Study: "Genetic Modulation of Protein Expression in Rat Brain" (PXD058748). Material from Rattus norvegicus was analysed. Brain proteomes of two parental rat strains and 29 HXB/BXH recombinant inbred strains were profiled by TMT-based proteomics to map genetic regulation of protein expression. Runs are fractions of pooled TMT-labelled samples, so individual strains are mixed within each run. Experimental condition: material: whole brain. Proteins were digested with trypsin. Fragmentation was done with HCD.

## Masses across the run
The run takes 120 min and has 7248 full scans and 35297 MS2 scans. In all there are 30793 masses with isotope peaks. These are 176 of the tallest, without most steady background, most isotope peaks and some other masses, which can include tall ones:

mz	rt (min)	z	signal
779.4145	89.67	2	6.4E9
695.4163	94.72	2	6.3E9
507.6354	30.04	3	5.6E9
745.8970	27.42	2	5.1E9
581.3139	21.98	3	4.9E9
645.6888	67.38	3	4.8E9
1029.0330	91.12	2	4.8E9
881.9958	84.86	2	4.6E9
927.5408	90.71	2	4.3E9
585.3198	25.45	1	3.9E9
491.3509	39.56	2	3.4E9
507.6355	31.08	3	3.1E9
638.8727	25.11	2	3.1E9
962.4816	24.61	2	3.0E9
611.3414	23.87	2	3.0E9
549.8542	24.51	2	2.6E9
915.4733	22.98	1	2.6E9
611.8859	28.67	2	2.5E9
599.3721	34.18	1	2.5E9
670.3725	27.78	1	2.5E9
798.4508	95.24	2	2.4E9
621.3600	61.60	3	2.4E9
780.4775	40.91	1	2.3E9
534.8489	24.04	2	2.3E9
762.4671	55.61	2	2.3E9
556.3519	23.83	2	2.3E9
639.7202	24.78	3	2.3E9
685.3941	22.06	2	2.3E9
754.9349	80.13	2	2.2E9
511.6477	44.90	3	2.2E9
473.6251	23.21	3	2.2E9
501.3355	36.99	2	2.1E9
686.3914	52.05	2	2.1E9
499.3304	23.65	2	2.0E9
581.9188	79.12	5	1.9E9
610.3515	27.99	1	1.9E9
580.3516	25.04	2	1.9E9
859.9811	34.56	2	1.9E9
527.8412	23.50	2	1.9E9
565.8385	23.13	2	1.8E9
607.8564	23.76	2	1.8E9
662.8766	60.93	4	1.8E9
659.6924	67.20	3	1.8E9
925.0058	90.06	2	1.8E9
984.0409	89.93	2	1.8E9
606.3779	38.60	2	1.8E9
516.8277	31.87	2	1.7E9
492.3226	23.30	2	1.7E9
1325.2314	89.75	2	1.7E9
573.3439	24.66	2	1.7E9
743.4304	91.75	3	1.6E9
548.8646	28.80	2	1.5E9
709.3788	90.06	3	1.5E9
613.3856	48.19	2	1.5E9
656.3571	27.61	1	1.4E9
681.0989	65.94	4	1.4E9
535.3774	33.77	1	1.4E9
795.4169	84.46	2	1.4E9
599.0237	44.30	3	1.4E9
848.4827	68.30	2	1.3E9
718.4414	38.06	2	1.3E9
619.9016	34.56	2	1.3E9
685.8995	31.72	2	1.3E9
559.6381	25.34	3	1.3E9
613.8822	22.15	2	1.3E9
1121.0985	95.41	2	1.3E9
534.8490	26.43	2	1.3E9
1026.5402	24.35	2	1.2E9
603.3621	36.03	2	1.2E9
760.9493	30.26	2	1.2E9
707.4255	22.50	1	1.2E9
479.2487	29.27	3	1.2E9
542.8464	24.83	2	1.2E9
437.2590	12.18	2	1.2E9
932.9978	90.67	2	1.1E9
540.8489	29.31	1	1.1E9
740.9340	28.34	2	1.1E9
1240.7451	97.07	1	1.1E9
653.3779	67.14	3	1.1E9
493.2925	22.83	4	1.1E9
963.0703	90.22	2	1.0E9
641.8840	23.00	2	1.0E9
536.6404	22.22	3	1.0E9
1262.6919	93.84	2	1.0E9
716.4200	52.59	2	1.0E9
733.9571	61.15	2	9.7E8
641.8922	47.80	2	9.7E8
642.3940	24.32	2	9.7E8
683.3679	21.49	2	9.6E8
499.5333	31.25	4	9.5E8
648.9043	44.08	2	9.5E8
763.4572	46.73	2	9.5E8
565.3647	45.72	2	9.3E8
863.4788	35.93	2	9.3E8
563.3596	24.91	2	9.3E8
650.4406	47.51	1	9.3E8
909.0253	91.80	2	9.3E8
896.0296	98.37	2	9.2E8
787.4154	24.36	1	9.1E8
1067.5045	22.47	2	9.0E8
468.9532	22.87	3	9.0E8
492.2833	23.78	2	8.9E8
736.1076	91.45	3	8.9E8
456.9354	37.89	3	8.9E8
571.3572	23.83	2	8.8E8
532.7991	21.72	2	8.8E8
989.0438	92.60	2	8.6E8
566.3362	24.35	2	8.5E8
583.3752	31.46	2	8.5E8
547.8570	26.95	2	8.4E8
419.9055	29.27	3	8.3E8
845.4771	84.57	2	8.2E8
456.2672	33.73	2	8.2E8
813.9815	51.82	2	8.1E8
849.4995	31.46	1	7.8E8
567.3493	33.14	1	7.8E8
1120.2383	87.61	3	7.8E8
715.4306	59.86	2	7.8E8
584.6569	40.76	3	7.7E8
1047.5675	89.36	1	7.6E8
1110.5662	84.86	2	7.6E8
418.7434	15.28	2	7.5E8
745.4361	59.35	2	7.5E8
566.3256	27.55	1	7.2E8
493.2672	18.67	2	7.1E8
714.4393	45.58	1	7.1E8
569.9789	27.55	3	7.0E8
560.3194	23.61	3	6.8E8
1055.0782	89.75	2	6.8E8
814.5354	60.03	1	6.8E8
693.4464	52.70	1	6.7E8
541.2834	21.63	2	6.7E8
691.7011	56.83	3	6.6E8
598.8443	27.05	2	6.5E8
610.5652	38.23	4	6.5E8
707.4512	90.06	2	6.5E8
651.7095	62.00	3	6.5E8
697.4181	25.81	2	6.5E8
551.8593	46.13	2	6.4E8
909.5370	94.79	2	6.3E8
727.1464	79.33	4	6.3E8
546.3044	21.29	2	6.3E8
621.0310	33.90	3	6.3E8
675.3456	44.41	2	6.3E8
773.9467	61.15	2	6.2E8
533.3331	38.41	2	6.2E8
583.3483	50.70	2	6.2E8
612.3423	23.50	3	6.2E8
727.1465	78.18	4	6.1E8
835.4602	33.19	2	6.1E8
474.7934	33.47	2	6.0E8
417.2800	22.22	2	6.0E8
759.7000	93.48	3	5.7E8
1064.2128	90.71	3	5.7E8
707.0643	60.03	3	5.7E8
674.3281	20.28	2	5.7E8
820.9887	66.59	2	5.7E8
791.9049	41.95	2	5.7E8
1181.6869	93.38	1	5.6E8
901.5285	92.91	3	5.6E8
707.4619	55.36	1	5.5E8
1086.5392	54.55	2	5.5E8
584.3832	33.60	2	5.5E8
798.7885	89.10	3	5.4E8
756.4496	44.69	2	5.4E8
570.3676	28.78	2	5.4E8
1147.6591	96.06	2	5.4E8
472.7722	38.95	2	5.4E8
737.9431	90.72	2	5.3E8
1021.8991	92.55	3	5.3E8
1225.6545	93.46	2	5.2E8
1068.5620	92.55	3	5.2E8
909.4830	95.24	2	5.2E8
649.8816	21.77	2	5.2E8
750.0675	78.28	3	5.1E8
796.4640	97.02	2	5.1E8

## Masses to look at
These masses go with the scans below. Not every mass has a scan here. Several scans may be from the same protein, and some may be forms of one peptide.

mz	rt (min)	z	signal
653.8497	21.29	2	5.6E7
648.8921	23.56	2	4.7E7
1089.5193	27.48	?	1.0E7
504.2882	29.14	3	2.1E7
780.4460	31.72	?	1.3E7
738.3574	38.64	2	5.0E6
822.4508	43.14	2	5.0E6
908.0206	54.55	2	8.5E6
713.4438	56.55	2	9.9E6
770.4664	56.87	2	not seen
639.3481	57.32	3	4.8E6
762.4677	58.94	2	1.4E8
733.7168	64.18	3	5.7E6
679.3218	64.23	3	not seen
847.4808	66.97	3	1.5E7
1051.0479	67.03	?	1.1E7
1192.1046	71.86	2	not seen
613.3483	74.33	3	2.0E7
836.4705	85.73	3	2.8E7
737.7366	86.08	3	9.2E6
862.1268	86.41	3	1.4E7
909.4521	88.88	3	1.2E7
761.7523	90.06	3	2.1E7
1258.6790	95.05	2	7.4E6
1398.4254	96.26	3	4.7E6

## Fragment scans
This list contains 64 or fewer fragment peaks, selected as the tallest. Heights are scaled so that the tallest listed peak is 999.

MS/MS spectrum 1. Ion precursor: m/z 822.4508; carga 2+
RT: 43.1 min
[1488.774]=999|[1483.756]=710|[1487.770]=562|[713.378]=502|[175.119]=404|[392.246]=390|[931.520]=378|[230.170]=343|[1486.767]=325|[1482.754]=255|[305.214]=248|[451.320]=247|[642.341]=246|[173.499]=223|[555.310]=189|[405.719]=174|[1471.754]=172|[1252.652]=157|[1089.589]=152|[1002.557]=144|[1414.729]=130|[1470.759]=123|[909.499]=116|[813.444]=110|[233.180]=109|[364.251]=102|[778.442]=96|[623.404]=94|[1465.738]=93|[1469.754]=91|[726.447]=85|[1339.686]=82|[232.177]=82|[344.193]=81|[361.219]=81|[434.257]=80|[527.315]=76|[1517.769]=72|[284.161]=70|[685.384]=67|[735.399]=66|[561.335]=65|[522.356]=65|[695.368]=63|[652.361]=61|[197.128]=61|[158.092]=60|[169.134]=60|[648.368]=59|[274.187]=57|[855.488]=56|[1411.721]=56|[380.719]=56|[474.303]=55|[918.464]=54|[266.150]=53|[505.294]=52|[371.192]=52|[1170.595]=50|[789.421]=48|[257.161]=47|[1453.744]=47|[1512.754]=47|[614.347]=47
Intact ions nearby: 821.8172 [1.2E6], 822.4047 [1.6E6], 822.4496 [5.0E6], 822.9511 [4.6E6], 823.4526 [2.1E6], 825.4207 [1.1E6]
Assignment: (+304.21)-EAFHEFQK(+304.21) (highly likely)
Identified fragments: cleaved tag = 305.214 | y1 = 451.320 | parent-18(2+) = 813.444 | y3 = 726.447 | b1 = 434.257 | b3 = 652.361 | y4 = 855.488 | b5 = 918.464 | b2 = 505.294 | b4 = 789.421

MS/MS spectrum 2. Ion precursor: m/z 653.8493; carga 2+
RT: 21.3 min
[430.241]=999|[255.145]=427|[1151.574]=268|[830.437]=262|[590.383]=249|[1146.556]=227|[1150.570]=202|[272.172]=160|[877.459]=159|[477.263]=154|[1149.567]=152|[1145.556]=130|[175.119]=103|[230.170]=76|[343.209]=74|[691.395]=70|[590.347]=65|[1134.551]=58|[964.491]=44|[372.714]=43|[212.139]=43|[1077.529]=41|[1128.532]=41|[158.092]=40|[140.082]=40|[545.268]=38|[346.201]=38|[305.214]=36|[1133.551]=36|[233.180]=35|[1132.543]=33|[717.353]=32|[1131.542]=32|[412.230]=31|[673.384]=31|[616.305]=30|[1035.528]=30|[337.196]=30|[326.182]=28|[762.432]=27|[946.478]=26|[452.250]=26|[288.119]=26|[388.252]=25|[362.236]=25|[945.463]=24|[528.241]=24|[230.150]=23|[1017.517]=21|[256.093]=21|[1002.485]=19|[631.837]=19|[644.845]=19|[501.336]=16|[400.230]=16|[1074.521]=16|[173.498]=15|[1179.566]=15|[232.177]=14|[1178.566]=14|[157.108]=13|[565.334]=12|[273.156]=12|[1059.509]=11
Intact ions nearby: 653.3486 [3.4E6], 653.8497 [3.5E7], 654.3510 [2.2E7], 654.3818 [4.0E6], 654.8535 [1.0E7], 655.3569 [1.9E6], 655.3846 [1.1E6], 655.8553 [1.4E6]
Assignment: (+304.21)-GDLTADSAPR (almost certain)
Identified fragments: y4 = 430.241 | y2-17 = 255.145 | y8 = 830.437 | y2 = 272.172 | b6 = 877.459 | b2 = 477.263 | y1 = 175.119 | y3 = 343.209 | b4 = 691.395 | b3 = 590.347 | b7 = 964.491 | y1-17 = 158.092 | y5 = 545.268 | cleaved tag = 305.214 | y7 = 717.353 | y4-18 = 412.230 | b4-18 = 673.384 | y6 = 616.305 | b8 = 1035.528 | y3-17 = 326.182 | b5 = 762.432 | b7-18 = 946.478 | int(TAD) = 288.119 | b1 = 362.236 | y9 = 945.463 | y5-17 = 528.241 | b8-18 = 1017.517 | parent-18(2+) = 644.845 | y1-18 = 157.108

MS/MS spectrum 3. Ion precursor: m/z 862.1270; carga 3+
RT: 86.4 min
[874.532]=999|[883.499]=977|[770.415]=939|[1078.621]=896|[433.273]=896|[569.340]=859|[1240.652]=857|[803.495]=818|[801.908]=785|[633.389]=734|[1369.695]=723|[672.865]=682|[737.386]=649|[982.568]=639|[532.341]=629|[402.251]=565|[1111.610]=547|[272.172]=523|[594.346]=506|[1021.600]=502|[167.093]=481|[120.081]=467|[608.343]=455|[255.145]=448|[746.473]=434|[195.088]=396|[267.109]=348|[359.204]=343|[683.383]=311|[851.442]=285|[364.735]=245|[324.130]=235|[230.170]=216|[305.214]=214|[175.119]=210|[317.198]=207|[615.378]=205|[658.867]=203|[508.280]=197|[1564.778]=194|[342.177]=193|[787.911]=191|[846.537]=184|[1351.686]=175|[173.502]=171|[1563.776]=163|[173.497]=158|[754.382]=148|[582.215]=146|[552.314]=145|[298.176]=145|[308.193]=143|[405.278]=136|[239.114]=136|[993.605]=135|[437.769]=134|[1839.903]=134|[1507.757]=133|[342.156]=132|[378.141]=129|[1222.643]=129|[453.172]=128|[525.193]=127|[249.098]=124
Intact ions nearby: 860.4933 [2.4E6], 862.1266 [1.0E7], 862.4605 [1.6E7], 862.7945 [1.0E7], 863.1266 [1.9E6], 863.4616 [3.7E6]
Assignment: (+304.21)-QVTLGAFGHEEEVISNPLSPR (almost certain)
Identified fragments: b6 = 874.532 | y8 = 883.499 | y7 = 770.415 | b8 = 1078.621 | b1 = 433.273 | y5 = 569.340 | y11 = 1240.652 | b5 = 803.495 | b12(2+) = 801.908 | b3 = 633.389 | y12 = 1369.695 | b10(2+) = 672.865 | b11(2+) = 737.386 | y9 = 982.568 | b2 = 532.341 | y10 = 1111.610 | y2 = 272.172 | b7 = 1021.600 | int(GH-28) = 167.093 | imm. F = 120.081 | b9(2+) = 608.343 | y2-17 = 255.145 | b4 = 746.473 | int(GH) = 195.088 | int(HE) = 267.109 | y3 = 359.204 | y6 = 683.383 | b13(2+) = 851.442 | int(GHE) = 324.130 | cleaved tag = 305.214 | y1 = 175.119 | b3-18 = 615.378 | y14 13C = 1564.778 | y3-17 = 342.177 | a6 = 846.537 | y12-18 = 1351.686 | y14 = 1563.776 | y5-17 = 552.314 | int(PLS) = 298.176 | a1 = 405.278 | int(HE-28) = 239.114 | a7 = 993.605 | int(FGH) = 342.156 | y11-18 = 1222.643 | int(GHEE) = 453.172 | int(HEEE) = 525.193 | int(HE-18) = 249.098

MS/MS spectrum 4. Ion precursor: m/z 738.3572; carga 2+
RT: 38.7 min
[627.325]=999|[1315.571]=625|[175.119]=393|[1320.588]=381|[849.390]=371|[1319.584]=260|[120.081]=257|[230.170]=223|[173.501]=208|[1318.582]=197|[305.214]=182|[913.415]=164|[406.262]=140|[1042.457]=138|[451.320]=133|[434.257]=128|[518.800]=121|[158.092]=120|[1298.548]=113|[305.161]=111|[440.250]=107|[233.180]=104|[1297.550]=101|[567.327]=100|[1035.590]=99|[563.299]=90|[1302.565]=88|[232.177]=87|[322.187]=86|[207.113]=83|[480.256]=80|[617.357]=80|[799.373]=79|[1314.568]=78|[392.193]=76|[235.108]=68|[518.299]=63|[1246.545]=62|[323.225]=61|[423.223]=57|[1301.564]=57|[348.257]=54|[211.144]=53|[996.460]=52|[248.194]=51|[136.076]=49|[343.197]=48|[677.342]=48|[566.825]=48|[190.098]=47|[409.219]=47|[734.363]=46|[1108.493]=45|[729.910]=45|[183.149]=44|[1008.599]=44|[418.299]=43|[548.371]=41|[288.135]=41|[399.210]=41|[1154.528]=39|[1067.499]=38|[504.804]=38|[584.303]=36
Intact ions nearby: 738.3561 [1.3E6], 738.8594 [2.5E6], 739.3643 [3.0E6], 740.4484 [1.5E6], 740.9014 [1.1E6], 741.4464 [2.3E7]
Assignment: (+304.21)-EENGDFASFR (almost certain)
Identified fragments: y5 = 627.325 | y1 = 175.119 | b5 = 849.390 | imm. F = 120.081 | cleaved tag = 305.214 | y8 = 913.415 | a1 = 406.262 | y9 = 1042.457 | b1 = 434.257 | y1-17 = 158.092 | y2-17 = 305.161 | b2 = 563.299 | y2 = 322.187 | int(SF-28) = 207.113 | y4 = 480.256 | y7 = 799.373 | y3-17 = 392.193 | int(SF) = 235.108 | b6 = 996.460 | b3 = 677.342 | y3 = 409.219 | b4 = 734.363 | b8 = 1154.528 | b7 = 1067.499

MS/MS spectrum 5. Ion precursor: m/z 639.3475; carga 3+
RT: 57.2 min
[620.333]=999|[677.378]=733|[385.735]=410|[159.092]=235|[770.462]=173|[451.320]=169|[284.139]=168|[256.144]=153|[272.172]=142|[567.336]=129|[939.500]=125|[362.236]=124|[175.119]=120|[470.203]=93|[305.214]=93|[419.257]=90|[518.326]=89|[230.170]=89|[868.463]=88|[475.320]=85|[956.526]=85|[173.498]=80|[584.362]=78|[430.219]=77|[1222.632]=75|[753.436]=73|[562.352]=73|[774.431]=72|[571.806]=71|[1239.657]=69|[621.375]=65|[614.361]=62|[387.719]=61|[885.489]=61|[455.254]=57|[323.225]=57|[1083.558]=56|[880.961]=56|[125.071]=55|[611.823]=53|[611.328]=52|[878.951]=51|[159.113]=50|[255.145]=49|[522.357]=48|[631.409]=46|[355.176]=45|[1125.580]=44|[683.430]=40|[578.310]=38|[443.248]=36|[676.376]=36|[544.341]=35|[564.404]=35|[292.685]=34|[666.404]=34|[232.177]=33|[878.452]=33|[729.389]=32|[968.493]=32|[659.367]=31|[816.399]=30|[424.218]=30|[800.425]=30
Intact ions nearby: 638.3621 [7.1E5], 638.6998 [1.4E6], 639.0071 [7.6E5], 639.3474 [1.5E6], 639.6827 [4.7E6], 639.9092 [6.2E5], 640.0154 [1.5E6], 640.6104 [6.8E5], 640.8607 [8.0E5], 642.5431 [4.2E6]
Assignment: (+304.21)-GLSDPWADSVGVRPR (almost certain)
Identified fragments: y11(2+) = 620.333 | b4 = 677.378 | y7(2+) = 385.735 | imm. W = 159.092 | y7 = 770.462 | int(PW) = 284.139 | int(PW-28) = 256.144 | y2 = 272.172 | y5-17 = 567.336 | y9-17 = 939.500 | b1 = 362.236 | y1 = 175.119 | int(DPWA) = 470.203 | cleaved tag = 305.214 | y8-17 = 868.463 | b2 = 475.320 | y9 = 956.526 | y5 = 584.362 | y11-17 = 1222.632 | y7-17 = 753.436 | b3 = 562.352 | b5 = 774.431 | y10(2+) = 571.806 | y11 = 1239.657 | y8 = 885.489 | y11-17(2+) = 611.823 | y11-18(2+) = 611.328 | y2-17 = 255.145 | int(PWA) = 355.176 | y10-17 = 1125.580 | y6 = 683.430 | y8(2+) = 443.248 | b3-18 = 544.341 | y5(2+) = 292.685 | y6-17 = 666.404 | b4-18 = 659.367

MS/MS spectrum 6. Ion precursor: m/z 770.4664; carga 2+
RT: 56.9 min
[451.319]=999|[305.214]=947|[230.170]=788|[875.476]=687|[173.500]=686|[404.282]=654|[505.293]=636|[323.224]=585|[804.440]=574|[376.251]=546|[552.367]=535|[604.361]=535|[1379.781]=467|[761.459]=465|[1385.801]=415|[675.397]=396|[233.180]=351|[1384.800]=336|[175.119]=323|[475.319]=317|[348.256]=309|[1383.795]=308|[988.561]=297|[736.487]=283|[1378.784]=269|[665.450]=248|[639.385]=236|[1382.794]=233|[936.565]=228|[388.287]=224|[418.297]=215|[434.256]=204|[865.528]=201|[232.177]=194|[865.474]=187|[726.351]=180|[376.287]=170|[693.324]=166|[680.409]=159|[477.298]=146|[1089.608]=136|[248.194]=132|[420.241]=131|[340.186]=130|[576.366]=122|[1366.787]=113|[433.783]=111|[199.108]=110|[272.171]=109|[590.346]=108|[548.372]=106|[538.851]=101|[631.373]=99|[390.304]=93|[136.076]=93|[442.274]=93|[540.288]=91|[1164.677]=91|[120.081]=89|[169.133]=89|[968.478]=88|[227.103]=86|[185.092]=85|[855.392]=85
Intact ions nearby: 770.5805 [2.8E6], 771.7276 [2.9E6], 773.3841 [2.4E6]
Assignment: (+304.21)-AEVAEALTK(+304.21) (almost certain)
Identified fragments: y1 = 451.319 | cleaved tag = 305.214 | b6 = 875.476 | b2 = 505.293 | b5 = 804.440 | b1 = 376.251 | y2 = 552.367 | b3 = 604.361 | parent-18(2+) = 761.459 | b4 = 675.397 | a1 = 348.256 | b7 = 988.561 | y4 = 736.487 | y3 = 665.450 | y6 = 936.565 | y5 = 865.528 | a2 = 477.298 | b8 = 1089.608 | a3 = 576.366 | y8 = 1164.677

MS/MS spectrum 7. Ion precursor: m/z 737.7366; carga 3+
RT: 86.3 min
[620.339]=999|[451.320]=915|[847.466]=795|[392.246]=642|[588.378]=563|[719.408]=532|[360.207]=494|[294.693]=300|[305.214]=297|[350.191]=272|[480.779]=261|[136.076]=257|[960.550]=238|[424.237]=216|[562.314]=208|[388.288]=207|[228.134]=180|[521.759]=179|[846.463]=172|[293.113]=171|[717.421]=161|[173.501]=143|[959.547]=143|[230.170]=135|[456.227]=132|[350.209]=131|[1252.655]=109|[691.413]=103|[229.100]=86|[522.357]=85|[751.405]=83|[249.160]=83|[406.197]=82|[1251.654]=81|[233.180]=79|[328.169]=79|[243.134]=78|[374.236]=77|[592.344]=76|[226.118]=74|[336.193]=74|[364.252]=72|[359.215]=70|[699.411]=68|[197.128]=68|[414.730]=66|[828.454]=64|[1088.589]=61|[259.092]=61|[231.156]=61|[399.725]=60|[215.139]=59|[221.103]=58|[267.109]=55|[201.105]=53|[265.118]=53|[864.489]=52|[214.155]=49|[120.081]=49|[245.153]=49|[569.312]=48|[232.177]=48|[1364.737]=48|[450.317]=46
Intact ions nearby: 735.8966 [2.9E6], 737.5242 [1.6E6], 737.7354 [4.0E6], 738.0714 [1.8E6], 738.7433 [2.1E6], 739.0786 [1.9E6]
Assignment: (+304.21)-SPMVQIYELEEHK(+304.21) (almost certain)
Identified fragments: b3 = 620.339 | y1 = 451.320 | b5 = 847.466 | b1 = 392.246 | y2 = 588.378 | b4 = 719.408 | y2(2+) = 294.693 | cleaved tag = 305.214 | imm. Y = 136.076 | b6 = 960.550 | int(VQ) = 228.134 | y4 = 846.463 | int(YE) = 293.113 | y3 = 717.421 | y5 = 959.547 | int(PMVQ) = 456.227 | y3-18(2+) = 350.209 | b8 = 1252.655 | a4 = 691.413 | int(PM) = 229.100 | int(IYE) = 406.197 | y7 = 1251.654 | int(PMV) = 328.169 | int(EL) = 243.134 | a3 = 592.344 | a1 = 364.252 | y3(2+) = 359.215 | y3-18 = 699.411 | y4-18(2+) = 414.730 | y4-18 = 828.454 | y6 = 1088.589 | int(EE) = 259.092 | int(EL-28) = 215.139 | int(EH) = 267.109 | int(PM-28) = 201.105 | int(YE-28) = 265.118 | int(PMVQI) = 569.312 | y8 = 1364.737

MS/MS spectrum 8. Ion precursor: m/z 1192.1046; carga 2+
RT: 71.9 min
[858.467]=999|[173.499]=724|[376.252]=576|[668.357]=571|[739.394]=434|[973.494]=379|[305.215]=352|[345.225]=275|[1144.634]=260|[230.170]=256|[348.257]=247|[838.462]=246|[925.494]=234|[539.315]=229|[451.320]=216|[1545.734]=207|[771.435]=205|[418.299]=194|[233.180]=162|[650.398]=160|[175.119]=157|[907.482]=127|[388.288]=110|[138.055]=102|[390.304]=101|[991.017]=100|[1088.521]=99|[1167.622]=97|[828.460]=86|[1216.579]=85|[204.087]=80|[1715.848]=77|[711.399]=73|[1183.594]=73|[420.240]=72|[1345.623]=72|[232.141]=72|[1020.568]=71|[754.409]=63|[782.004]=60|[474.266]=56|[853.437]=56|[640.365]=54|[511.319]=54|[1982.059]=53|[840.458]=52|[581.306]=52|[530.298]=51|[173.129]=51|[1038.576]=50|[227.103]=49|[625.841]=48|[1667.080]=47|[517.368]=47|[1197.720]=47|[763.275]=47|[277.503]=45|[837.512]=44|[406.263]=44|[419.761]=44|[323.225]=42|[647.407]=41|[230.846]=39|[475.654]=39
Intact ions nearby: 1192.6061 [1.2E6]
Assignment: (+304.21)-AYEAVSIEQDDSPSLELGR (almost certain)
Identified fragments: y8 = 858.467 | b1 = 376.252 | b3 = 668.357 | b4 = 739.394 | y9 = 973.494 | cleaved tag = 305.215 | y3 = 345.225 | a1 = 348.257 | b5 = 838.462 | b6 = 925.494 | b2 = 539.315 | y14 = 1545.734 | y7 = 771.435 | y1 = 175.119 | b6-18 = 907.482 | y10 = 1088.521 | b8 = 1167.622 | y11 = 1216.579 | y16 = 1715.848 | a4 = 711.399 | parent-17(2+) = 1183.594 | y12 = 1345.623 | y2 = 232.141 | b7-18 = 1020.568 | y7-17 = 754.409 | y4 = 474.266 | a3 = 640.365 | a2 = 511.319 | y8-18 = 840.458 | b7 = 1038.576

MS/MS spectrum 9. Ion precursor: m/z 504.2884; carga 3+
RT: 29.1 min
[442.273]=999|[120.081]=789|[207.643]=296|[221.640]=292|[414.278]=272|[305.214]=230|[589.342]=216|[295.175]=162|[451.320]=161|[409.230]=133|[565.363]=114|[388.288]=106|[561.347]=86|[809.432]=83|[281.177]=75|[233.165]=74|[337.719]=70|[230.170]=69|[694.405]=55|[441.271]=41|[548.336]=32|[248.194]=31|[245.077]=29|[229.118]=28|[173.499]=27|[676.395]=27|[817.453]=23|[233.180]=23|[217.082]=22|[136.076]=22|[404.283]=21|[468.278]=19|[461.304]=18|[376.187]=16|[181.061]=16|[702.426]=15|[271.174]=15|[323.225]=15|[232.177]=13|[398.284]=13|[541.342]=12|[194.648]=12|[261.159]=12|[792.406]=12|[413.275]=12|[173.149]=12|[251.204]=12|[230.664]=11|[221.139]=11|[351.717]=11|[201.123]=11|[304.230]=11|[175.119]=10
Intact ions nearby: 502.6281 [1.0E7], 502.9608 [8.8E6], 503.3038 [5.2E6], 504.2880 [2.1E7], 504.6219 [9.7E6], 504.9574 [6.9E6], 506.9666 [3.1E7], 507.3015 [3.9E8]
Assignment: (+304.21)-HFIDENK(+304.21) (almost certain)
Identified fragments: b1 = 442.273 | imm. F = 120.081 | b1(2+) = 221.640 | a1 = 414.278 | cleaved tag = 305.214 | b2 = 589.342 | b2(2+) = 295.175 | y1 = 451.320 | b4(2+) = 409.230 | y2 = 565.363 | a2 = 561.347 | y4 = 809.432 | int(FI-28) = 233.165 | y3 = 694.405 | y2-17 = 548.336 | int(DE) = 245.077 | int(ID) = 229.118 | y3-18 = 676.395 | b4 = 817.453 | int(DE-28) = 217.082 | int(FID) = 376.187 | b3 = 702.426 | int(FI) = 261.159 | y4-17 = 792.406 | b3(2+) = 351.717 | int(ID-28) = 201.123

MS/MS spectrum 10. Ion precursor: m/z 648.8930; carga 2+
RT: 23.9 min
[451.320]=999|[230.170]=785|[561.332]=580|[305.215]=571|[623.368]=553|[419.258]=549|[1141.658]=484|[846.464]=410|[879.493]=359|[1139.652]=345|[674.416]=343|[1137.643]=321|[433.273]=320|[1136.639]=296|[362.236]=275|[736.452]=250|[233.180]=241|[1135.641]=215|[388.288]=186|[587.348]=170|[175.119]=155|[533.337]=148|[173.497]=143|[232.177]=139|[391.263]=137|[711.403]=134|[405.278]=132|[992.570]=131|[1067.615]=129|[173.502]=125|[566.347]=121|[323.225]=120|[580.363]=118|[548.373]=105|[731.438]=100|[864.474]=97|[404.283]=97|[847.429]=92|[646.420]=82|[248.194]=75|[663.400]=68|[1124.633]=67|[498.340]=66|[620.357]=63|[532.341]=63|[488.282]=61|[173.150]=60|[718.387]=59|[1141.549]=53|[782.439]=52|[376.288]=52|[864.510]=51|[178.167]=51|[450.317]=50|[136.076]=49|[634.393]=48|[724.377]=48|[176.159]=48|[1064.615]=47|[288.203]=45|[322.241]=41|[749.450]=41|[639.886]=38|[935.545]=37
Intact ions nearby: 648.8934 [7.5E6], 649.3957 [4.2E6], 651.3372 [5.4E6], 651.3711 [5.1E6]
Assignment: (+304.21)-GAQLGDK(+304.21) (almost certain)
Identified fragments: y1 = 451.320 | b3 = 561.332 | cleaved tag = 305.215 | y3 = 623.368 | b6 = 846.464 | b4 = 674.416 | b2 = 433.273 | b1 = 362.236 | y4 = 736.452 | a3 = 533.337 | a2 = 405.278 | y2 = 566.347 | b5 = 731.438 | a4 = 646.420 | y5 = 864.510 | parent-18(2+) = 639.886 | y6 = 935.545

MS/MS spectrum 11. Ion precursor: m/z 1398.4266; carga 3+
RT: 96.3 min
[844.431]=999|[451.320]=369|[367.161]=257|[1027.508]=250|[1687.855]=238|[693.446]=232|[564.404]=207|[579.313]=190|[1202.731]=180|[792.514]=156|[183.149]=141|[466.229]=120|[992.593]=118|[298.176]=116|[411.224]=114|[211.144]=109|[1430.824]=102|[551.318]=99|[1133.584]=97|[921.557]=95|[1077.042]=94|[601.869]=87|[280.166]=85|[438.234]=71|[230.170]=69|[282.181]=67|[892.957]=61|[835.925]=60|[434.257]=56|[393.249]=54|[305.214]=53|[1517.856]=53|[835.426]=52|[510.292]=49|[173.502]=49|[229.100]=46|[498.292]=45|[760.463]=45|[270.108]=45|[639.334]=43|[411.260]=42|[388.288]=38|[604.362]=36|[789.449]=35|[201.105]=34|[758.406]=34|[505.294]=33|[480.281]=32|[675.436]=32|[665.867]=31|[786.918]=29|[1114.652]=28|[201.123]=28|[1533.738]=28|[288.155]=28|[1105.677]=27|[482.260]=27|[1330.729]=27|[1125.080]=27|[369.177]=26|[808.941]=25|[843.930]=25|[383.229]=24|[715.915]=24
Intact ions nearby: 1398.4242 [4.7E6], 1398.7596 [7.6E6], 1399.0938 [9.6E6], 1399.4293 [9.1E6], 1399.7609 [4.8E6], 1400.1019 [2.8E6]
Assignment: (+304.21)-EAVRPSAVSEGQGDPPGDVLPISLSPMPLAEVELK(+304.21) (almost certain)
Identified fragments: b14(2+) = 844.431 | y1 = 451.320 | int(GDPP) = 367.161 | b18(2+) = 1027.508 | b14 = 1687.855 | y3 = 693.446 | y2 = 564.404 | int(PPGDVL) = 579.313 | y8 = 1202.731 | y4 = 792.514 | int(LP-28) = 183.149 | int(PPGDV) = 466.229 | y6 = 992.593 | int(PIS) = 298.176 | int(PLAE) = 411.224 | int(LP) = 211.144 | y10 = 1430.824 | b20(2+) = 1133.584 | y5 = 921.557 | b19(2+) = 1077.042 | y8(2+) = 601.869 | int(PIS-18) = 280.166 | int(PLA) = 282.181 | b15(2+) = 892.957 | b14-17(2+) = 835.925 | b1 = 434.257 | cleaved tag = 305.214 | y11 = 1517.856 | b14-18(2+) = 835.426 | int(PLAEV) = 510.292 | int(PM) = 229.100 | int(PISLS) = 498.292 | b4 = 760.463 | int(GDP) = 270.108 | int(PLAEVE) = 639.334 | int(LPIS) = 411.260 | b3 = 604.362 | int(PM-28) = 201.105 | b12(2+) = 758.406 | b2 = 505.294 | y3-18 = 675.436 | b10(2+) = 665.867 | b13(2+) = 786.918 | b8 = 1114.652 | int(IS) = 201.123 | int(SLS) = 288.155 | y7 = 1105.677 | int(PGDVL) = 482.260 | b10 = 1330.729 | b20-17(2+) = 1125.080 | int(PGDV) = 369.177 | y10(2+) = 715.915

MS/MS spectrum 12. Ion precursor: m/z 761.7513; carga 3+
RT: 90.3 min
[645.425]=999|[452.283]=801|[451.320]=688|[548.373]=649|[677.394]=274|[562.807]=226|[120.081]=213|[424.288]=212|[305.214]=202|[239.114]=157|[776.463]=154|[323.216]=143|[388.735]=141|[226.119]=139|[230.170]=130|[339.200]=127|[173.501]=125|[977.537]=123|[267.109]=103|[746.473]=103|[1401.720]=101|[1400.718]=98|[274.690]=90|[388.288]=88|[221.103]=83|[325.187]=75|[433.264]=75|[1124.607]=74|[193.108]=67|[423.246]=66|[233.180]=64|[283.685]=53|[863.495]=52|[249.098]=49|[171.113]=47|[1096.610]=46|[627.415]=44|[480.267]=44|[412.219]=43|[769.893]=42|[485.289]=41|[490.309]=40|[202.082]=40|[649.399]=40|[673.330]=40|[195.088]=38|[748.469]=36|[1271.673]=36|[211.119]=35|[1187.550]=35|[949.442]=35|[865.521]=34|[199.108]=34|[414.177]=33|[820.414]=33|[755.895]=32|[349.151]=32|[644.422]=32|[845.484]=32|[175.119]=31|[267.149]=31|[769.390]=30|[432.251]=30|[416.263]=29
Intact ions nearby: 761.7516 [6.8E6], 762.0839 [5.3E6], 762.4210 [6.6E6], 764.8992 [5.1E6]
Assignment: (+304.21)-FPQVSNFFEHTPPK(+304.21) (almost certain)
Identified fragments: y3 = 645.425 | b1 = 452.283 | y1 = 451.320 | y2 = 548.373 | b3 = 677.394 | imm. F = 120.081 | a1 = 424.288 | cleaved tag = 305.214 | int(HT) = 239.114 | b4 = 776.463 | y3(2+) = 323.216 | int(PQ) = 226.119 | b6 = 977.537 | int(EH) = 267.109 | y4 = 746.473 | b9 13C = 1401.720 | b9 = 1400.718 | y2(2+) = 274.690 | int(HT-18) = 221.103 | int(PQV) = 325.187 | y5-18(2+) = 433.264 | b7 = 1124.607 | b5 = 863.495 | int(EH-18) = 249.098 | int(TP-28) = 171.113 | a7 = 1096.610 | y3-18 = 627.415 | int(PQVS) = 412.219 | b10(2+) 13C = 769.893 | int(SN) = 202.082 | a3 = 649.399 | int(PQVSNF) = 673.330 | a4 = 748.469 | b8 = 1271.673 | int(HT-28) = 211.119 | y5-18 = 865.521 | int(TP) = 199.108 | int(FEH) = 414.177 | int(SNF) = 349.151 | b5-18 = 845.484 | b10(2+) = 769.390

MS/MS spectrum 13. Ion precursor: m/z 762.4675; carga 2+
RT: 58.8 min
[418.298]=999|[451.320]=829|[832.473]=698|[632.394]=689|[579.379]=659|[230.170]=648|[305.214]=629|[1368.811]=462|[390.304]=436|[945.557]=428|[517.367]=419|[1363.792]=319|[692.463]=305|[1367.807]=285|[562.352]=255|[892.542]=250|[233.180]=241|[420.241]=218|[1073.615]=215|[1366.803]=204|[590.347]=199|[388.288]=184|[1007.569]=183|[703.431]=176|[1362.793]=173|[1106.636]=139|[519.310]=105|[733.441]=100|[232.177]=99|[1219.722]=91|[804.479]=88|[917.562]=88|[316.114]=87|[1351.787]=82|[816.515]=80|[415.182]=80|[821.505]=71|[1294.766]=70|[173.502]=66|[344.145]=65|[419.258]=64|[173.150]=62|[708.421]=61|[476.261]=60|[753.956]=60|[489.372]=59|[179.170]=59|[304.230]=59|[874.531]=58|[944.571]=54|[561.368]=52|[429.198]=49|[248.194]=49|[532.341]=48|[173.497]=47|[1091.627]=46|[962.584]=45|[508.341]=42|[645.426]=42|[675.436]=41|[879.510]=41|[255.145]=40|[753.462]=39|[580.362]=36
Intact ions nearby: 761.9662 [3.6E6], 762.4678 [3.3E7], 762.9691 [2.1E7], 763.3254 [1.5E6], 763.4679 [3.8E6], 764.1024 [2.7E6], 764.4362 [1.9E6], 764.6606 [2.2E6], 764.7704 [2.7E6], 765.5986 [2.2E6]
Assignment: (+304.21)-DVAILQEK(+304.21) (almost certain)
Identified fragments: y1 = 451.320 | cleaved tag = 305.214 | a3 = 562.352 | b1 = 420.241 | b7 = 1073.615 | b3 = 590.347 | b4 = 703.431 | b2 = 519.310 | y4-17 = 804.479 | y5-17 = 917.562 | b5 = 816.515 | y4 = 821.505 | y3 = 708.421 | parent-17(2+) = 753.956 | b6 = 944.571 | a4 = 675.436 | parent-18(2+) = 753.462 | y2 = 580.362

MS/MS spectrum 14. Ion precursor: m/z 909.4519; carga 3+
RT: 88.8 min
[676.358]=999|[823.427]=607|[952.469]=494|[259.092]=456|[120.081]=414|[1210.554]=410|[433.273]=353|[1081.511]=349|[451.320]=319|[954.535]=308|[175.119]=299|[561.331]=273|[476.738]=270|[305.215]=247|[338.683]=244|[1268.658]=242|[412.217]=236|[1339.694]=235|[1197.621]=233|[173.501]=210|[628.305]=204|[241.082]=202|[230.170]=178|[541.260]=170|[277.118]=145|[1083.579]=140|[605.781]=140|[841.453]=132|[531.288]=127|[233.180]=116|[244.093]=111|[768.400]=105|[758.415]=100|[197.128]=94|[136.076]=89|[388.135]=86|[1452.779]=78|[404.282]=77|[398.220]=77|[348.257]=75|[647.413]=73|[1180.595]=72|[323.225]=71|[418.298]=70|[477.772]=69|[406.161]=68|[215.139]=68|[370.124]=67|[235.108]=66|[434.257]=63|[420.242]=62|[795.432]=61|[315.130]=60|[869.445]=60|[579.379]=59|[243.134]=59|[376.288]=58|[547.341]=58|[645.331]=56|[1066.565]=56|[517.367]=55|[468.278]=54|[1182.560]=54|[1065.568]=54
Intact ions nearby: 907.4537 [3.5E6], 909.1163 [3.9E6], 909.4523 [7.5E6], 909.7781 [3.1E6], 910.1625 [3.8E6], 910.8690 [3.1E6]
Assignment: (+304.21)-QQDFEEELAANEIM(+15.99)LNNLER (highly likely)
Identified fragments: b3 = 676.358 | b4 = 823.427 | b5 = 952.469 | int(EE) = 259.092 | imm. F = 120.081 | b7 = 1210.554 | b1 = 433.273 | b6 = 1081.511 | y8-64 = 954.535 | y1 = 175.119 | b2 = 561.331 | cleaved tag = 305.215 | y11-64 = 1268.658 | y12-64 = 1339.694 | y10-64 = 1197.621 | y5-17 = 628.305 | int(EE-18) = 241.082 | int(FE) = 277.118 | y9-64 = 1083.579 | y7-64 = 841.453 | y4 = 531.288 | int(QD) = 244.093 | y6 = 758.415 | int(EEE) = 388.135 | y13-64 = 1452.779 | int(FEE) = 406.161 | int(EL-28) = 215.139 | int(EEE-18) = 370.124 | a4 = 795.432 | int(ANE) = 315.130 | int(EL) = 243.134 | y5 = 645.331 | a7 = 1182.560

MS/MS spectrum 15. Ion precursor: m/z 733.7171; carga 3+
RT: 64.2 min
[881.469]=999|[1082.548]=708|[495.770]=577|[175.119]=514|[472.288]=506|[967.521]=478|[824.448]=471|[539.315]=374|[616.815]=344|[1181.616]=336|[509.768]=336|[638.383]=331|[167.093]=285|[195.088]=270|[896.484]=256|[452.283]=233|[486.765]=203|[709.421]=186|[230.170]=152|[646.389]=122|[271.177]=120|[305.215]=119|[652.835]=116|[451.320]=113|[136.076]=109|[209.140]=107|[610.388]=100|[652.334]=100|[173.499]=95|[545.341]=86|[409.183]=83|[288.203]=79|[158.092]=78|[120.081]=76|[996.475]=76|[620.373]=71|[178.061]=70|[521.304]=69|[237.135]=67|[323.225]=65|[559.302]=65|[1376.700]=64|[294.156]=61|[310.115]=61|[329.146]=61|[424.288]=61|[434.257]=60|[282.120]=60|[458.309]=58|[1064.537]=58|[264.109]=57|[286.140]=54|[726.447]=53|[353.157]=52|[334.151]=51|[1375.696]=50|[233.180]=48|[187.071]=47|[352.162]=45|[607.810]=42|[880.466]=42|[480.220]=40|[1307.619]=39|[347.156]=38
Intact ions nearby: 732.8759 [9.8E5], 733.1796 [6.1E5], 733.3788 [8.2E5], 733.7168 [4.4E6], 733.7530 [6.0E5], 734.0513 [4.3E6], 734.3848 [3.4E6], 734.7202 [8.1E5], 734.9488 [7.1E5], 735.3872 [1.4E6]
Assignment: (+304.21)-FSVADGHVDAYSTSAVLR (almost certain)
Identified fragments: b6 = 881.469 | y10 = 1082.548 | y1 = 175.119 | y9 = 967.521 | b5 = 824.448 | b2 = 539.315 | b9(2+) = 616.815 | y11 = 1181.616 | b7(2+) = 509.768 | b3 = 638.383 | int(GH-28) = 167.093 | int(GH) = 195.088 | y8 = 896.484 | b1 = 452.283 | b4 = 709.421 | y6 = 646.389 | y2-17 = 271.177 | cleaved tag = 305.215 | b10(2+) 13C = 652.835 | imm. Y = 136.076 | int(HV-28) = 209.140 | a3 = 610.388 | b10(2+) = 652.334 | y5 = 545.341 | int(DGHV) = 409.183 | y2 = 288.203 | y1-17 = 158.092 | imm. F = 120.081 | b3-18 = 620.373 | b2-18 = 521.304 | int(HV) = 237.135 | b8(2+) = 559.302 | y13 13C = 1376.700 | int(GHV) = 294.156 | int(DGH) = 310.115 | a1 = 424.288 | y4 = 458.309 | y10-18 = 1064.537 | int(VAD) = 286.140 | y13 = 1375.696 | int(AD) = 187.071 | int(HVD) = 352.162 | b9-18(2+) = 607.810 | int(STSA) = 347.156

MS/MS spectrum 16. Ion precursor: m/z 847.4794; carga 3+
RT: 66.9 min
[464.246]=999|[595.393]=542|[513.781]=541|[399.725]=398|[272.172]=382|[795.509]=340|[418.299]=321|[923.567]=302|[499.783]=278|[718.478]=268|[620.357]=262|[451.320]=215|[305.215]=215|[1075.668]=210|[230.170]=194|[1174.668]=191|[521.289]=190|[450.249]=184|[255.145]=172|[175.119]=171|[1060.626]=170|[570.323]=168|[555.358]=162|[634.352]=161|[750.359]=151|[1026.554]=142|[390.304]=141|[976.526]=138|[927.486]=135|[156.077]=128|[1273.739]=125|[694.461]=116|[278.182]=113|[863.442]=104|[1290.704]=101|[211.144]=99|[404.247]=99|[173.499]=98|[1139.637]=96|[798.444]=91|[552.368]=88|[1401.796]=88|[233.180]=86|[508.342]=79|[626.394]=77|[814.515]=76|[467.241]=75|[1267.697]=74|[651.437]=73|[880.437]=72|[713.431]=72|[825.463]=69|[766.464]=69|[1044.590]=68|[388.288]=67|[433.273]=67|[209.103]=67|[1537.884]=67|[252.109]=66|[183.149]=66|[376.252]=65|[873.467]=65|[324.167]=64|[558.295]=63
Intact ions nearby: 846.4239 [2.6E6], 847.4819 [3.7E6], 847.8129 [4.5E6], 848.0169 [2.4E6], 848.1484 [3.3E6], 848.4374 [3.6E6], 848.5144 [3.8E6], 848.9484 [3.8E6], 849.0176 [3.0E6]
Assignment: (+304.21)-IHAGDEVIQVNHQTVPLIPR (almost certain)
Identified fragments: b6(2+) = 464.246 | y5 = 595.393 | b7(2+) = 513.781 | b5(2+) = 399.725 | y2 = 272.172 | y7 = 795.509 | b1 = 418.299 | y8 = 923.567 | cleaved tag = 305.215 | y10 = 1174.668 | y2-17 = 255.145 | y1 = 175.119 | y9 = 1060.626 | b8(2+) = 570.323 | b2 = 555.358 | b9(2+) = 634.352 | b7 = 1026.554 | a1 = 390.304 | b6 = 927.486 | y11 = 1273.739 | y6 = 694.461 | b2(2+) = 278.182 | int(PL) = 211.144 | b8 = 1139.637 | b5 = 798.444 | y12 = 1401.796 | b3 = 626.394 | b9 = 1267.697 | int(HA) = 209.103 | int(NH) = 252.109 | int(PL-28) = 183.149 | b13(2+) = 873.467

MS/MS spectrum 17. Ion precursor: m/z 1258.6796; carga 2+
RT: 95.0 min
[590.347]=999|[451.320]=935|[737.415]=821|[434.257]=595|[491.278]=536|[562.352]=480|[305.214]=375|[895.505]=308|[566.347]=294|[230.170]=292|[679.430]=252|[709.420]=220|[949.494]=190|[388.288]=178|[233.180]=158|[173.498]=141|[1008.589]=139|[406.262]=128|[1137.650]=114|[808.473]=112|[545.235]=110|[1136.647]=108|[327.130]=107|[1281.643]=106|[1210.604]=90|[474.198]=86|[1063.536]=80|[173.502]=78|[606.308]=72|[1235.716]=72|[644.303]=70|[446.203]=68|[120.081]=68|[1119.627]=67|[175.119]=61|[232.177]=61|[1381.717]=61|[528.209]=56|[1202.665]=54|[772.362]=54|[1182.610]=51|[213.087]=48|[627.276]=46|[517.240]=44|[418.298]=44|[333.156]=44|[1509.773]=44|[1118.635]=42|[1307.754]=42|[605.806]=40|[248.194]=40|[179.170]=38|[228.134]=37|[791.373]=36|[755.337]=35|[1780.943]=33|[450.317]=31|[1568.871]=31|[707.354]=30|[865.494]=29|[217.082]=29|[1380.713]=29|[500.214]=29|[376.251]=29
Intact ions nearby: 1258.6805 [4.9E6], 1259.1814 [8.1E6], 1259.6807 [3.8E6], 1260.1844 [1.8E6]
Assignment: (+304.21)-EGVFPDNFAVQISELDK(+304.21) (almost certain)
Identified fragments: b3 = 590.347 | y1 = 451.320 | b4 = 737.415 | b1 = 434.257 | b2 = 491.278 | a3 = 562.352 | cleaved tag = 305.214 | y5 = 895.505 | y2 = 566.347 | y3 = 679.430 | a4 = 709.420 | b6 = 949.494 | y6 = 1008.589 | a1 = 406.262 | y7 13C = 1137.650 | y4 = 808.473 | int(PDNFA) = 545.235 | y7 = 1136.647 | int(PDN) = 327.130 | b9 = 1281.643 | b8 = 1210.604 | int(FPDN) = 474.198 | b7 = 1063.536 | y8 = 1235.716 | int(PDNFAV) = 644.303 | imm. F = 120.081 | y7-17 = 1119.627 | a8 = 1182.610 | int(PD) = 213.087 | int(NFA) = 333.156 | y7-18 = 1118.635 | int(VQ) = 228.134 | int(SE) = 217.082 | b10 = 1380.713

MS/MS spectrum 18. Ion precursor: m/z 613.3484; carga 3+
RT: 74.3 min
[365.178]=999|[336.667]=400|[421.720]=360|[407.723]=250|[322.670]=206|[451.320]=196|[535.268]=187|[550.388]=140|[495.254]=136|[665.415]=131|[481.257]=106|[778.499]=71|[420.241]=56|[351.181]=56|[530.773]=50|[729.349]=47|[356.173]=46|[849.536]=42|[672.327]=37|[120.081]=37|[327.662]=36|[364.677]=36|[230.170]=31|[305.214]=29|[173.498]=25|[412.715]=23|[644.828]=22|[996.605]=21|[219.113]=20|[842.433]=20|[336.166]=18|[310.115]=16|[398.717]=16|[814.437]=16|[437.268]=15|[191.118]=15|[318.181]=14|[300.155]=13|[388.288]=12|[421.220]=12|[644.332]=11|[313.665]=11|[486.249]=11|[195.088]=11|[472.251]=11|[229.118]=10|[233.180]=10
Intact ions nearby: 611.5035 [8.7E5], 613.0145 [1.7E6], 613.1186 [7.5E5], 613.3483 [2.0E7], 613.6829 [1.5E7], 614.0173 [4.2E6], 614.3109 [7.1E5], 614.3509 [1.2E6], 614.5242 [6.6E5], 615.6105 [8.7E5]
Assignment: (+304.21)-DDHGLFALDVK(+304.21) (almost certain)
Identified fragments: b4(2+) = 365.178 | b3(2+) = 336.667 | b5(2+) = 421.720 | y1 = 451.320 | b2 = 535.268 | y2 = 550.388 | b6(2+) = 495.254 | y3 = 665.415 | y4 = 778.499 | b1 = 420.241 | b7(2+) = 530.773 | b4 = 729.349 | b4-18(2+) = 356.173 | y5 = 849.536 | b3 = 672.327 | imm. F = 120.081 | b3-18(2+) = 327.662 | cleaved tag = 305.214 | b5-18(2+) = 412.715 | b9(2+) = 644.828 | y6 = 996.605 | int(FA) = 219.113 | b5 = 842.433 | int(DHG) = 310.115 | a5 = 814.437 | int(FA-28) = 191.118 | int(GLF) = 318.181 | int(ALD) = 300.155 | a3 = 644.332 | b6-18(2+) = 486.249 | int(HG) = 195.088 | int(LD) = 229.118

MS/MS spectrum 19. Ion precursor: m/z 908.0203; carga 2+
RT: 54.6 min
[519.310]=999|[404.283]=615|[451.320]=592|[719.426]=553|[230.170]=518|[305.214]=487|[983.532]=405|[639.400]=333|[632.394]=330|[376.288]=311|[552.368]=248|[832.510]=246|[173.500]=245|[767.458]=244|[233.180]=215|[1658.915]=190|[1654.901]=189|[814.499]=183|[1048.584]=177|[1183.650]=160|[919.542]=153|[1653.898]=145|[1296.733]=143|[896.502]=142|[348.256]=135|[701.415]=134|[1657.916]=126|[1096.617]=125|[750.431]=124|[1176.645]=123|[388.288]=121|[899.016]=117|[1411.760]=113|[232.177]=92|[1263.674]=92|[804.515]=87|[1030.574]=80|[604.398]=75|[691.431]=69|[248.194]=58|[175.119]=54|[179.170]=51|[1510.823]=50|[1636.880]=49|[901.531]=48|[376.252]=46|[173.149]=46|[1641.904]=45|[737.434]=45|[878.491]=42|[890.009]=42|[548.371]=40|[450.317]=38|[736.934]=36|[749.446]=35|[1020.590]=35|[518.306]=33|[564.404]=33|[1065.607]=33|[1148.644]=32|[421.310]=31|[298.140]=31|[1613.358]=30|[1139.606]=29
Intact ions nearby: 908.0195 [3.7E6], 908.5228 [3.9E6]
Assignment: (+304.21)-VDLSISEQSTK(+304.21) (almost certain)
Identified fragments: b2 = 519.310 | b1 = 404.283 | y1 = 451.320 | b4 = 719.426 | cleaved tag = 305.214 | y6 = 983.532 | y3 = 639.400 | b3 = 632.394 | a1 = 376.288 | y2 = 552.368 | b5 = 832.510 | y4 = 767.458 | b5-18 = 814.499 | b7 = 1048.584 | y8 = 1183.650 | b6 = 919.542 | y9 = 1296.733 | y5 = 896.502 | b4-18 = 701.415 | y7 = 1096.617 | y4-17 = 750.431 | b8 = 1176.645 | parent-18(2+) = 899.016 | y10 = 1411.760 | b9 = 1263.674 | a5 = 804.515 | b7-18 = 1030.574 | a3 = 604.398 | a4 = 691.431 | b6-18 = 901.531 | y5-18 = 878.491 | y4-18 = 749.446 | a7 = 1020.590 | a8 = 1148.644

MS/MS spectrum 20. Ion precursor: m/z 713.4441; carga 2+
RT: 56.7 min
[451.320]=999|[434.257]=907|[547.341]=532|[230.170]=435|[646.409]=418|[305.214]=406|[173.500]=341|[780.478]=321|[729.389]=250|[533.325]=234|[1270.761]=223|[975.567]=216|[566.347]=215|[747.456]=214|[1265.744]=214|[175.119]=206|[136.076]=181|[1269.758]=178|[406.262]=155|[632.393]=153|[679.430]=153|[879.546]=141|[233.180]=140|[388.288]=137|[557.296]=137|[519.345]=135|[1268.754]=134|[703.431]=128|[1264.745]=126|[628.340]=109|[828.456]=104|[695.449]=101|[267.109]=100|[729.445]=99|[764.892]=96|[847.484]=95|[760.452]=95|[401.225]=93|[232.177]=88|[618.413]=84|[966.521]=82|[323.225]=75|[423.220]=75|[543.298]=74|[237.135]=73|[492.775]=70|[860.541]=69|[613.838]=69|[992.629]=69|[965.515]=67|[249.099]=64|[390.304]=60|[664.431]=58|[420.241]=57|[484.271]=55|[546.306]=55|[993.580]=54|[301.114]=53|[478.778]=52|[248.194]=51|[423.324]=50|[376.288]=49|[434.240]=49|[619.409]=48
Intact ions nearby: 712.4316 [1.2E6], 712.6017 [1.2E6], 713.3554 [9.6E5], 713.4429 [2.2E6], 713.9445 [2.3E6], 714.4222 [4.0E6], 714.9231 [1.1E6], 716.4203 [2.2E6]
Assignment: (+304.21)-EIVTLDK(+304.21) (almost certain)
Identified fragments: y1 = 451.320 | b1 = 434.257 | b2 = 547.341 | b3 = 646.409 | cleaved tag = 305.214 | y4 = 780.478 | b6 = 975.567 | y2 = 566.347 | b4 = 747.456 | a1 = 406.262 | y3 = 679.430 | y5 = 879.546 | a2 = 519.345 | b4-18 = 729.445 | a3 = 618.413 | b5 = 860.541 | y6 = 992.629

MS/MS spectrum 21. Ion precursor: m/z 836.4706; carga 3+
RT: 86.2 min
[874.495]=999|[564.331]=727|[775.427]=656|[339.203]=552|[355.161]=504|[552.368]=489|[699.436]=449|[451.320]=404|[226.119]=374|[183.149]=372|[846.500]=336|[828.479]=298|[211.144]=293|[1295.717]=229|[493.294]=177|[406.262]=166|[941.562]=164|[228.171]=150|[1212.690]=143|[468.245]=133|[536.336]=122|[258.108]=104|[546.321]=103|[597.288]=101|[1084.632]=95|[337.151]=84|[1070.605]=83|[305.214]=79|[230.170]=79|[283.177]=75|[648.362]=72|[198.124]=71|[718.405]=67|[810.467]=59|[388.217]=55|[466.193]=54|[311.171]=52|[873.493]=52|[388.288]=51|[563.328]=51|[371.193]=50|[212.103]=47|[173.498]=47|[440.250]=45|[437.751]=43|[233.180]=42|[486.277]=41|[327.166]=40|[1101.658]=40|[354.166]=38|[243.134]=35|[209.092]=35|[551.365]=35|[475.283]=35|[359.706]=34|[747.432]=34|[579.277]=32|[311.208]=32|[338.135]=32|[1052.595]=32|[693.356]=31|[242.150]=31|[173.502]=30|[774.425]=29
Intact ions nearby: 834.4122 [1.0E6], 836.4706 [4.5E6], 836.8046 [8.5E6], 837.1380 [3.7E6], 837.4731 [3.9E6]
Assignment: (+304.21)-TSAPGGVPLQPQELEFTK(+304.21) (almost certain)
Identified fragments: b7 = 874.495 | b3 = 564.331 | b6 = 775.427 | int(PLQ) = 339.203 | int(PQE) = 355.161 | y2 = 552.368 | y3 = 699.436 | y1 = 451.320 | int(QP) = 226.119 | int(PL-28) = 183.149 | a7 = 846.500 | y4 = 828.479 | int(PL) = 211.144 | y8 = 1295.717 | b2 = 493.294 | b1 = 406.262 | y5 = 941.562 | b10 = 1212.690 | int(PQEL) = 468.245 | a3 = 536.336 | int(QE) = 258.108 | b3-18 = 546.321 | int(PQELE) = 597.288 | b9 = 1084.632 | int(PQE-18) = 337.151 | y6 = 1070.605 | cleaved tag = 305.214 | y8(2+) = 648.362 | int(QP-28) = 198.124 | b5 = 718.405 | y4-18 = 810.467 | int(PGGV) = 311.171 | int(QEL) = 371.193 | int(PGG) = 212.103 | int(EL) = 243.134 | b2-18 = 475.283 | a6 = 747.432 | y6-18 = 1052.595 | int(PLQPQE) = 693.356 | int(LQ) = 242.150

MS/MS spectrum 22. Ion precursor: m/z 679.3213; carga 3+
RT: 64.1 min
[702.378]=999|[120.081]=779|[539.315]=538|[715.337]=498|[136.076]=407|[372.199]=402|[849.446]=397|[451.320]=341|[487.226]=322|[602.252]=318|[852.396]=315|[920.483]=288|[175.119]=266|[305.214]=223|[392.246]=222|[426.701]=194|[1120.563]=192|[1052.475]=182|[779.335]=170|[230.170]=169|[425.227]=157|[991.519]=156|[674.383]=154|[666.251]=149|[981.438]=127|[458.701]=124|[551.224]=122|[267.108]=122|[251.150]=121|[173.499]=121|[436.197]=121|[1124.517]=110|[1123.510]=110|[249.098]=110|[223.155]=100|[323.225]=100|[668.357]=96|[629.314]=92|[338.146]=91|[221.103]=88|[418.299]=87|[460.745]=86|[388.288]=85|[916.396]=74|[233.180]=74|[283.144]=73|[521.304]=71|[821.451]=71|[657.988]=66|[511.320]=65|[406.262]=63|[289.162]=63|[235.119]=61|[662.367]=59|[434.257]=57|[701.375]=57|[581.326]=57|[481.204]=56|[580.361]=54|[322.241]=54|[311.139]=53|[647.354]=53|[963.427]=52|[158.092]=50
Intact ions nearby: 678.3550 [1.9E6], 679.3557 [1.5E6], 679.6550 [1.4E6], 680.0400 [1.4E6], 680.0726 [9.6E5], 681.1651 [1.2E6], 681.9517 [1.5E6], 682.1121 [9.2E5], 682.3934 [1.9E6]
Assignment: (+304.21)-SFYFAAEHLDDM(+15.99)NR (almost certain)
Identified fragments: b3 = 702.378 | imm. F = 120.081 | b2 = 539.315 | y6-64 = 715.337 | imm. Y = 136.076 | y3-64 = 372.199 | b4 = 849.446 | y4-64 = 487.226 | y5-64 = 602.252 | y7-64 = 852.396 | b5 = 920.483 | y1 = 175.119 | cleaved tag = 305.214 | b1 = 392.246 | y7-64(2+) = 426.701 | b7 = 1120.563 | y9-64 = 1052.475 | y6 = 779.335 | b6 = 991.519 | a3 = 674.383 | y5 = 666.251 | y8-64 = 981.438 | y7(2+) = 458.701 | y4 = 551.224 | y4-18(2+) = 267.108 | int(HL) = 251.150 | y3 = 436.197 | y10-64 13C = 1124.517 | y10-64 = 1123.510 | int(HL-28) = 223.155 | b8(2+) = 629.314 | int(AEH) = 338.146 | y7 = 916.396 | int(FY-28) = 283.144 | b2-18 = 521.304 | a4 = 821.451 | parent-64(3+) = 657.988 | a2 = 511.320 | y2 = 289.162 | int(HLDD) = 481.204 | int(FY) = 311.139 | y1-17 = 158.092

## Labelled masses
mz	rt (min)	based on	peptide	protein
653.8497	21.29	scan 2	(+304.21)-GDLTADSAPR	Camlg
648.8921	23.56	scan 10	(+304.21)-GAQLGDK(+304.21)	Camlg
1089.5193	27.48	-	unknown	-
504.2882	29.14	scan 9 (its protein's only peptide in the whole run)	(+304.21)-HFIDENK(+304.21)	Ubr2 (rests on one peptide)
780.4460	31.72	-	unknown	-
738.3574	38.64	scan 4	(+304.21)-EENGDFASFR	Hrgl1
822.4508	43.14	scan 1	(+304.21)-EAFHEFQK(+304.21)	Phkb
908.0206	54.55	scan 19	(+304.21)-VDLSISEQSTK(+304.21)	Fam81a
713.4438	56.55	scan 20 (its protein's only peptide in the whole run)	(+304.21)-EIVTLDK(+304.21)	Elfn2 (rests on one peptide)
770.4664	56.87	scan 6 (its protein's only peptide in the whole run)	(+304.21)-AEVAEALTK(+304.21)	Crocc (rests on one peptide)
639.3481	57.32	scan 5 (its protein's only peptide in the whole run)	(+304.21)-GLSDPWADSVGVRPR	Trhde (rests on one peptide)
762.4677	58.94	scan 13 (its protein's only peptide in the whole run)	(+304.21)-DVAILQEK(+304.21)	Trophinin (M0R5Z6) (rests on one peptide)
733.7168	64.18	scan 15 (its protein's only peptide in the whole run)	(+304.21)-FSVADGHVDAYSTSAVLR	Ppfia1 (rests on one peptide)
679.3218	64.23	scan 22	(+304.21)-SFYFAAEHLDDM(+15.99)NR	Cnksr2
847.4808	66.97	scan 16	(+304.21)-IHAGDEVIQVNHQTVPLIPR	Cnksr2
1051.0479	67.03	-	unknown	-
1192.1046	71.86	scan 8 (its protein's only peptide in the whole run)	(+304.21)-AYEAVSIEQDDSPSLELGR	Lrrtm4 (rests on one peptide)
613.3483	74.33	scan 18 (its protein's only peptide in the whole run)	(+304.21)-DDHGLFALDVK(+304.21)	Pcdh17 (rests on one peptide)
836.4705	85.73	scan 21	(+304.21)-TSAPGGVPLQPQELEFTK(+304.21)	Uqcrc2
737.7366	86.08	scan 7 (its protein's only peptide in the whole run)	(+304.21)-SPMVQIYELEEHK(+304.21)	Prkag2 (rests on one peptide)
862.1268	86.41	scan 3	(+304.21)-QVTLGAFGHEEEVISNPLSPR	Phkb
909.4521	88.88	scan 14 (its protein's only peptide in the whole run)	(+304.21)-QQDFEEELAANEIM(+15.99)LNNLER	Spta1 (rests on one peptide)
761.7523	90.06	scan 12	(+304.21)-FPQVSNFFEHTPPK(+304.21)	Hrgl1
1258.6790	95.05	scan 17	(+304.21)-EGVFPDNFAVQISELDK(+304.21)	Cd2ap
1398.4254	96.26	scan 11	(+304.21)-EAVRPSAVSEGQGDPPGDVLPISLSPMPLAEVELK(+304.21)	Gripap1

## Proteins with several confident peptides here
- Scans 1 and 3: 2 peptides of Phosphorylase b kinase regulatory subunit (Phkb, Q5RKH5). These scans cover residues 809-829 and 1030-1037 of its 1100 residues.
- Scans 2 and 10: 2 peptides of Guided entry of tail-anchored proteins factor CAMLG (Camlg, Q6DGG9). These scans cover residues 106-112 and 136-145 of its 295 residues.
- Scans 4 and 12: 2 peptides of Histidine-rich glycoprotein (Hrgl1, A6JS41). These scans cover residues 176-185 and 513-526 of its 526 residues.
- Scans 16 and 22: 2 peptides of Connector enhancer of kinase suppressor of ras 2 (Cnksr2, A0A8I6A0Z8). These scans cover residues 256-275 and 597-610 of its 983 residues.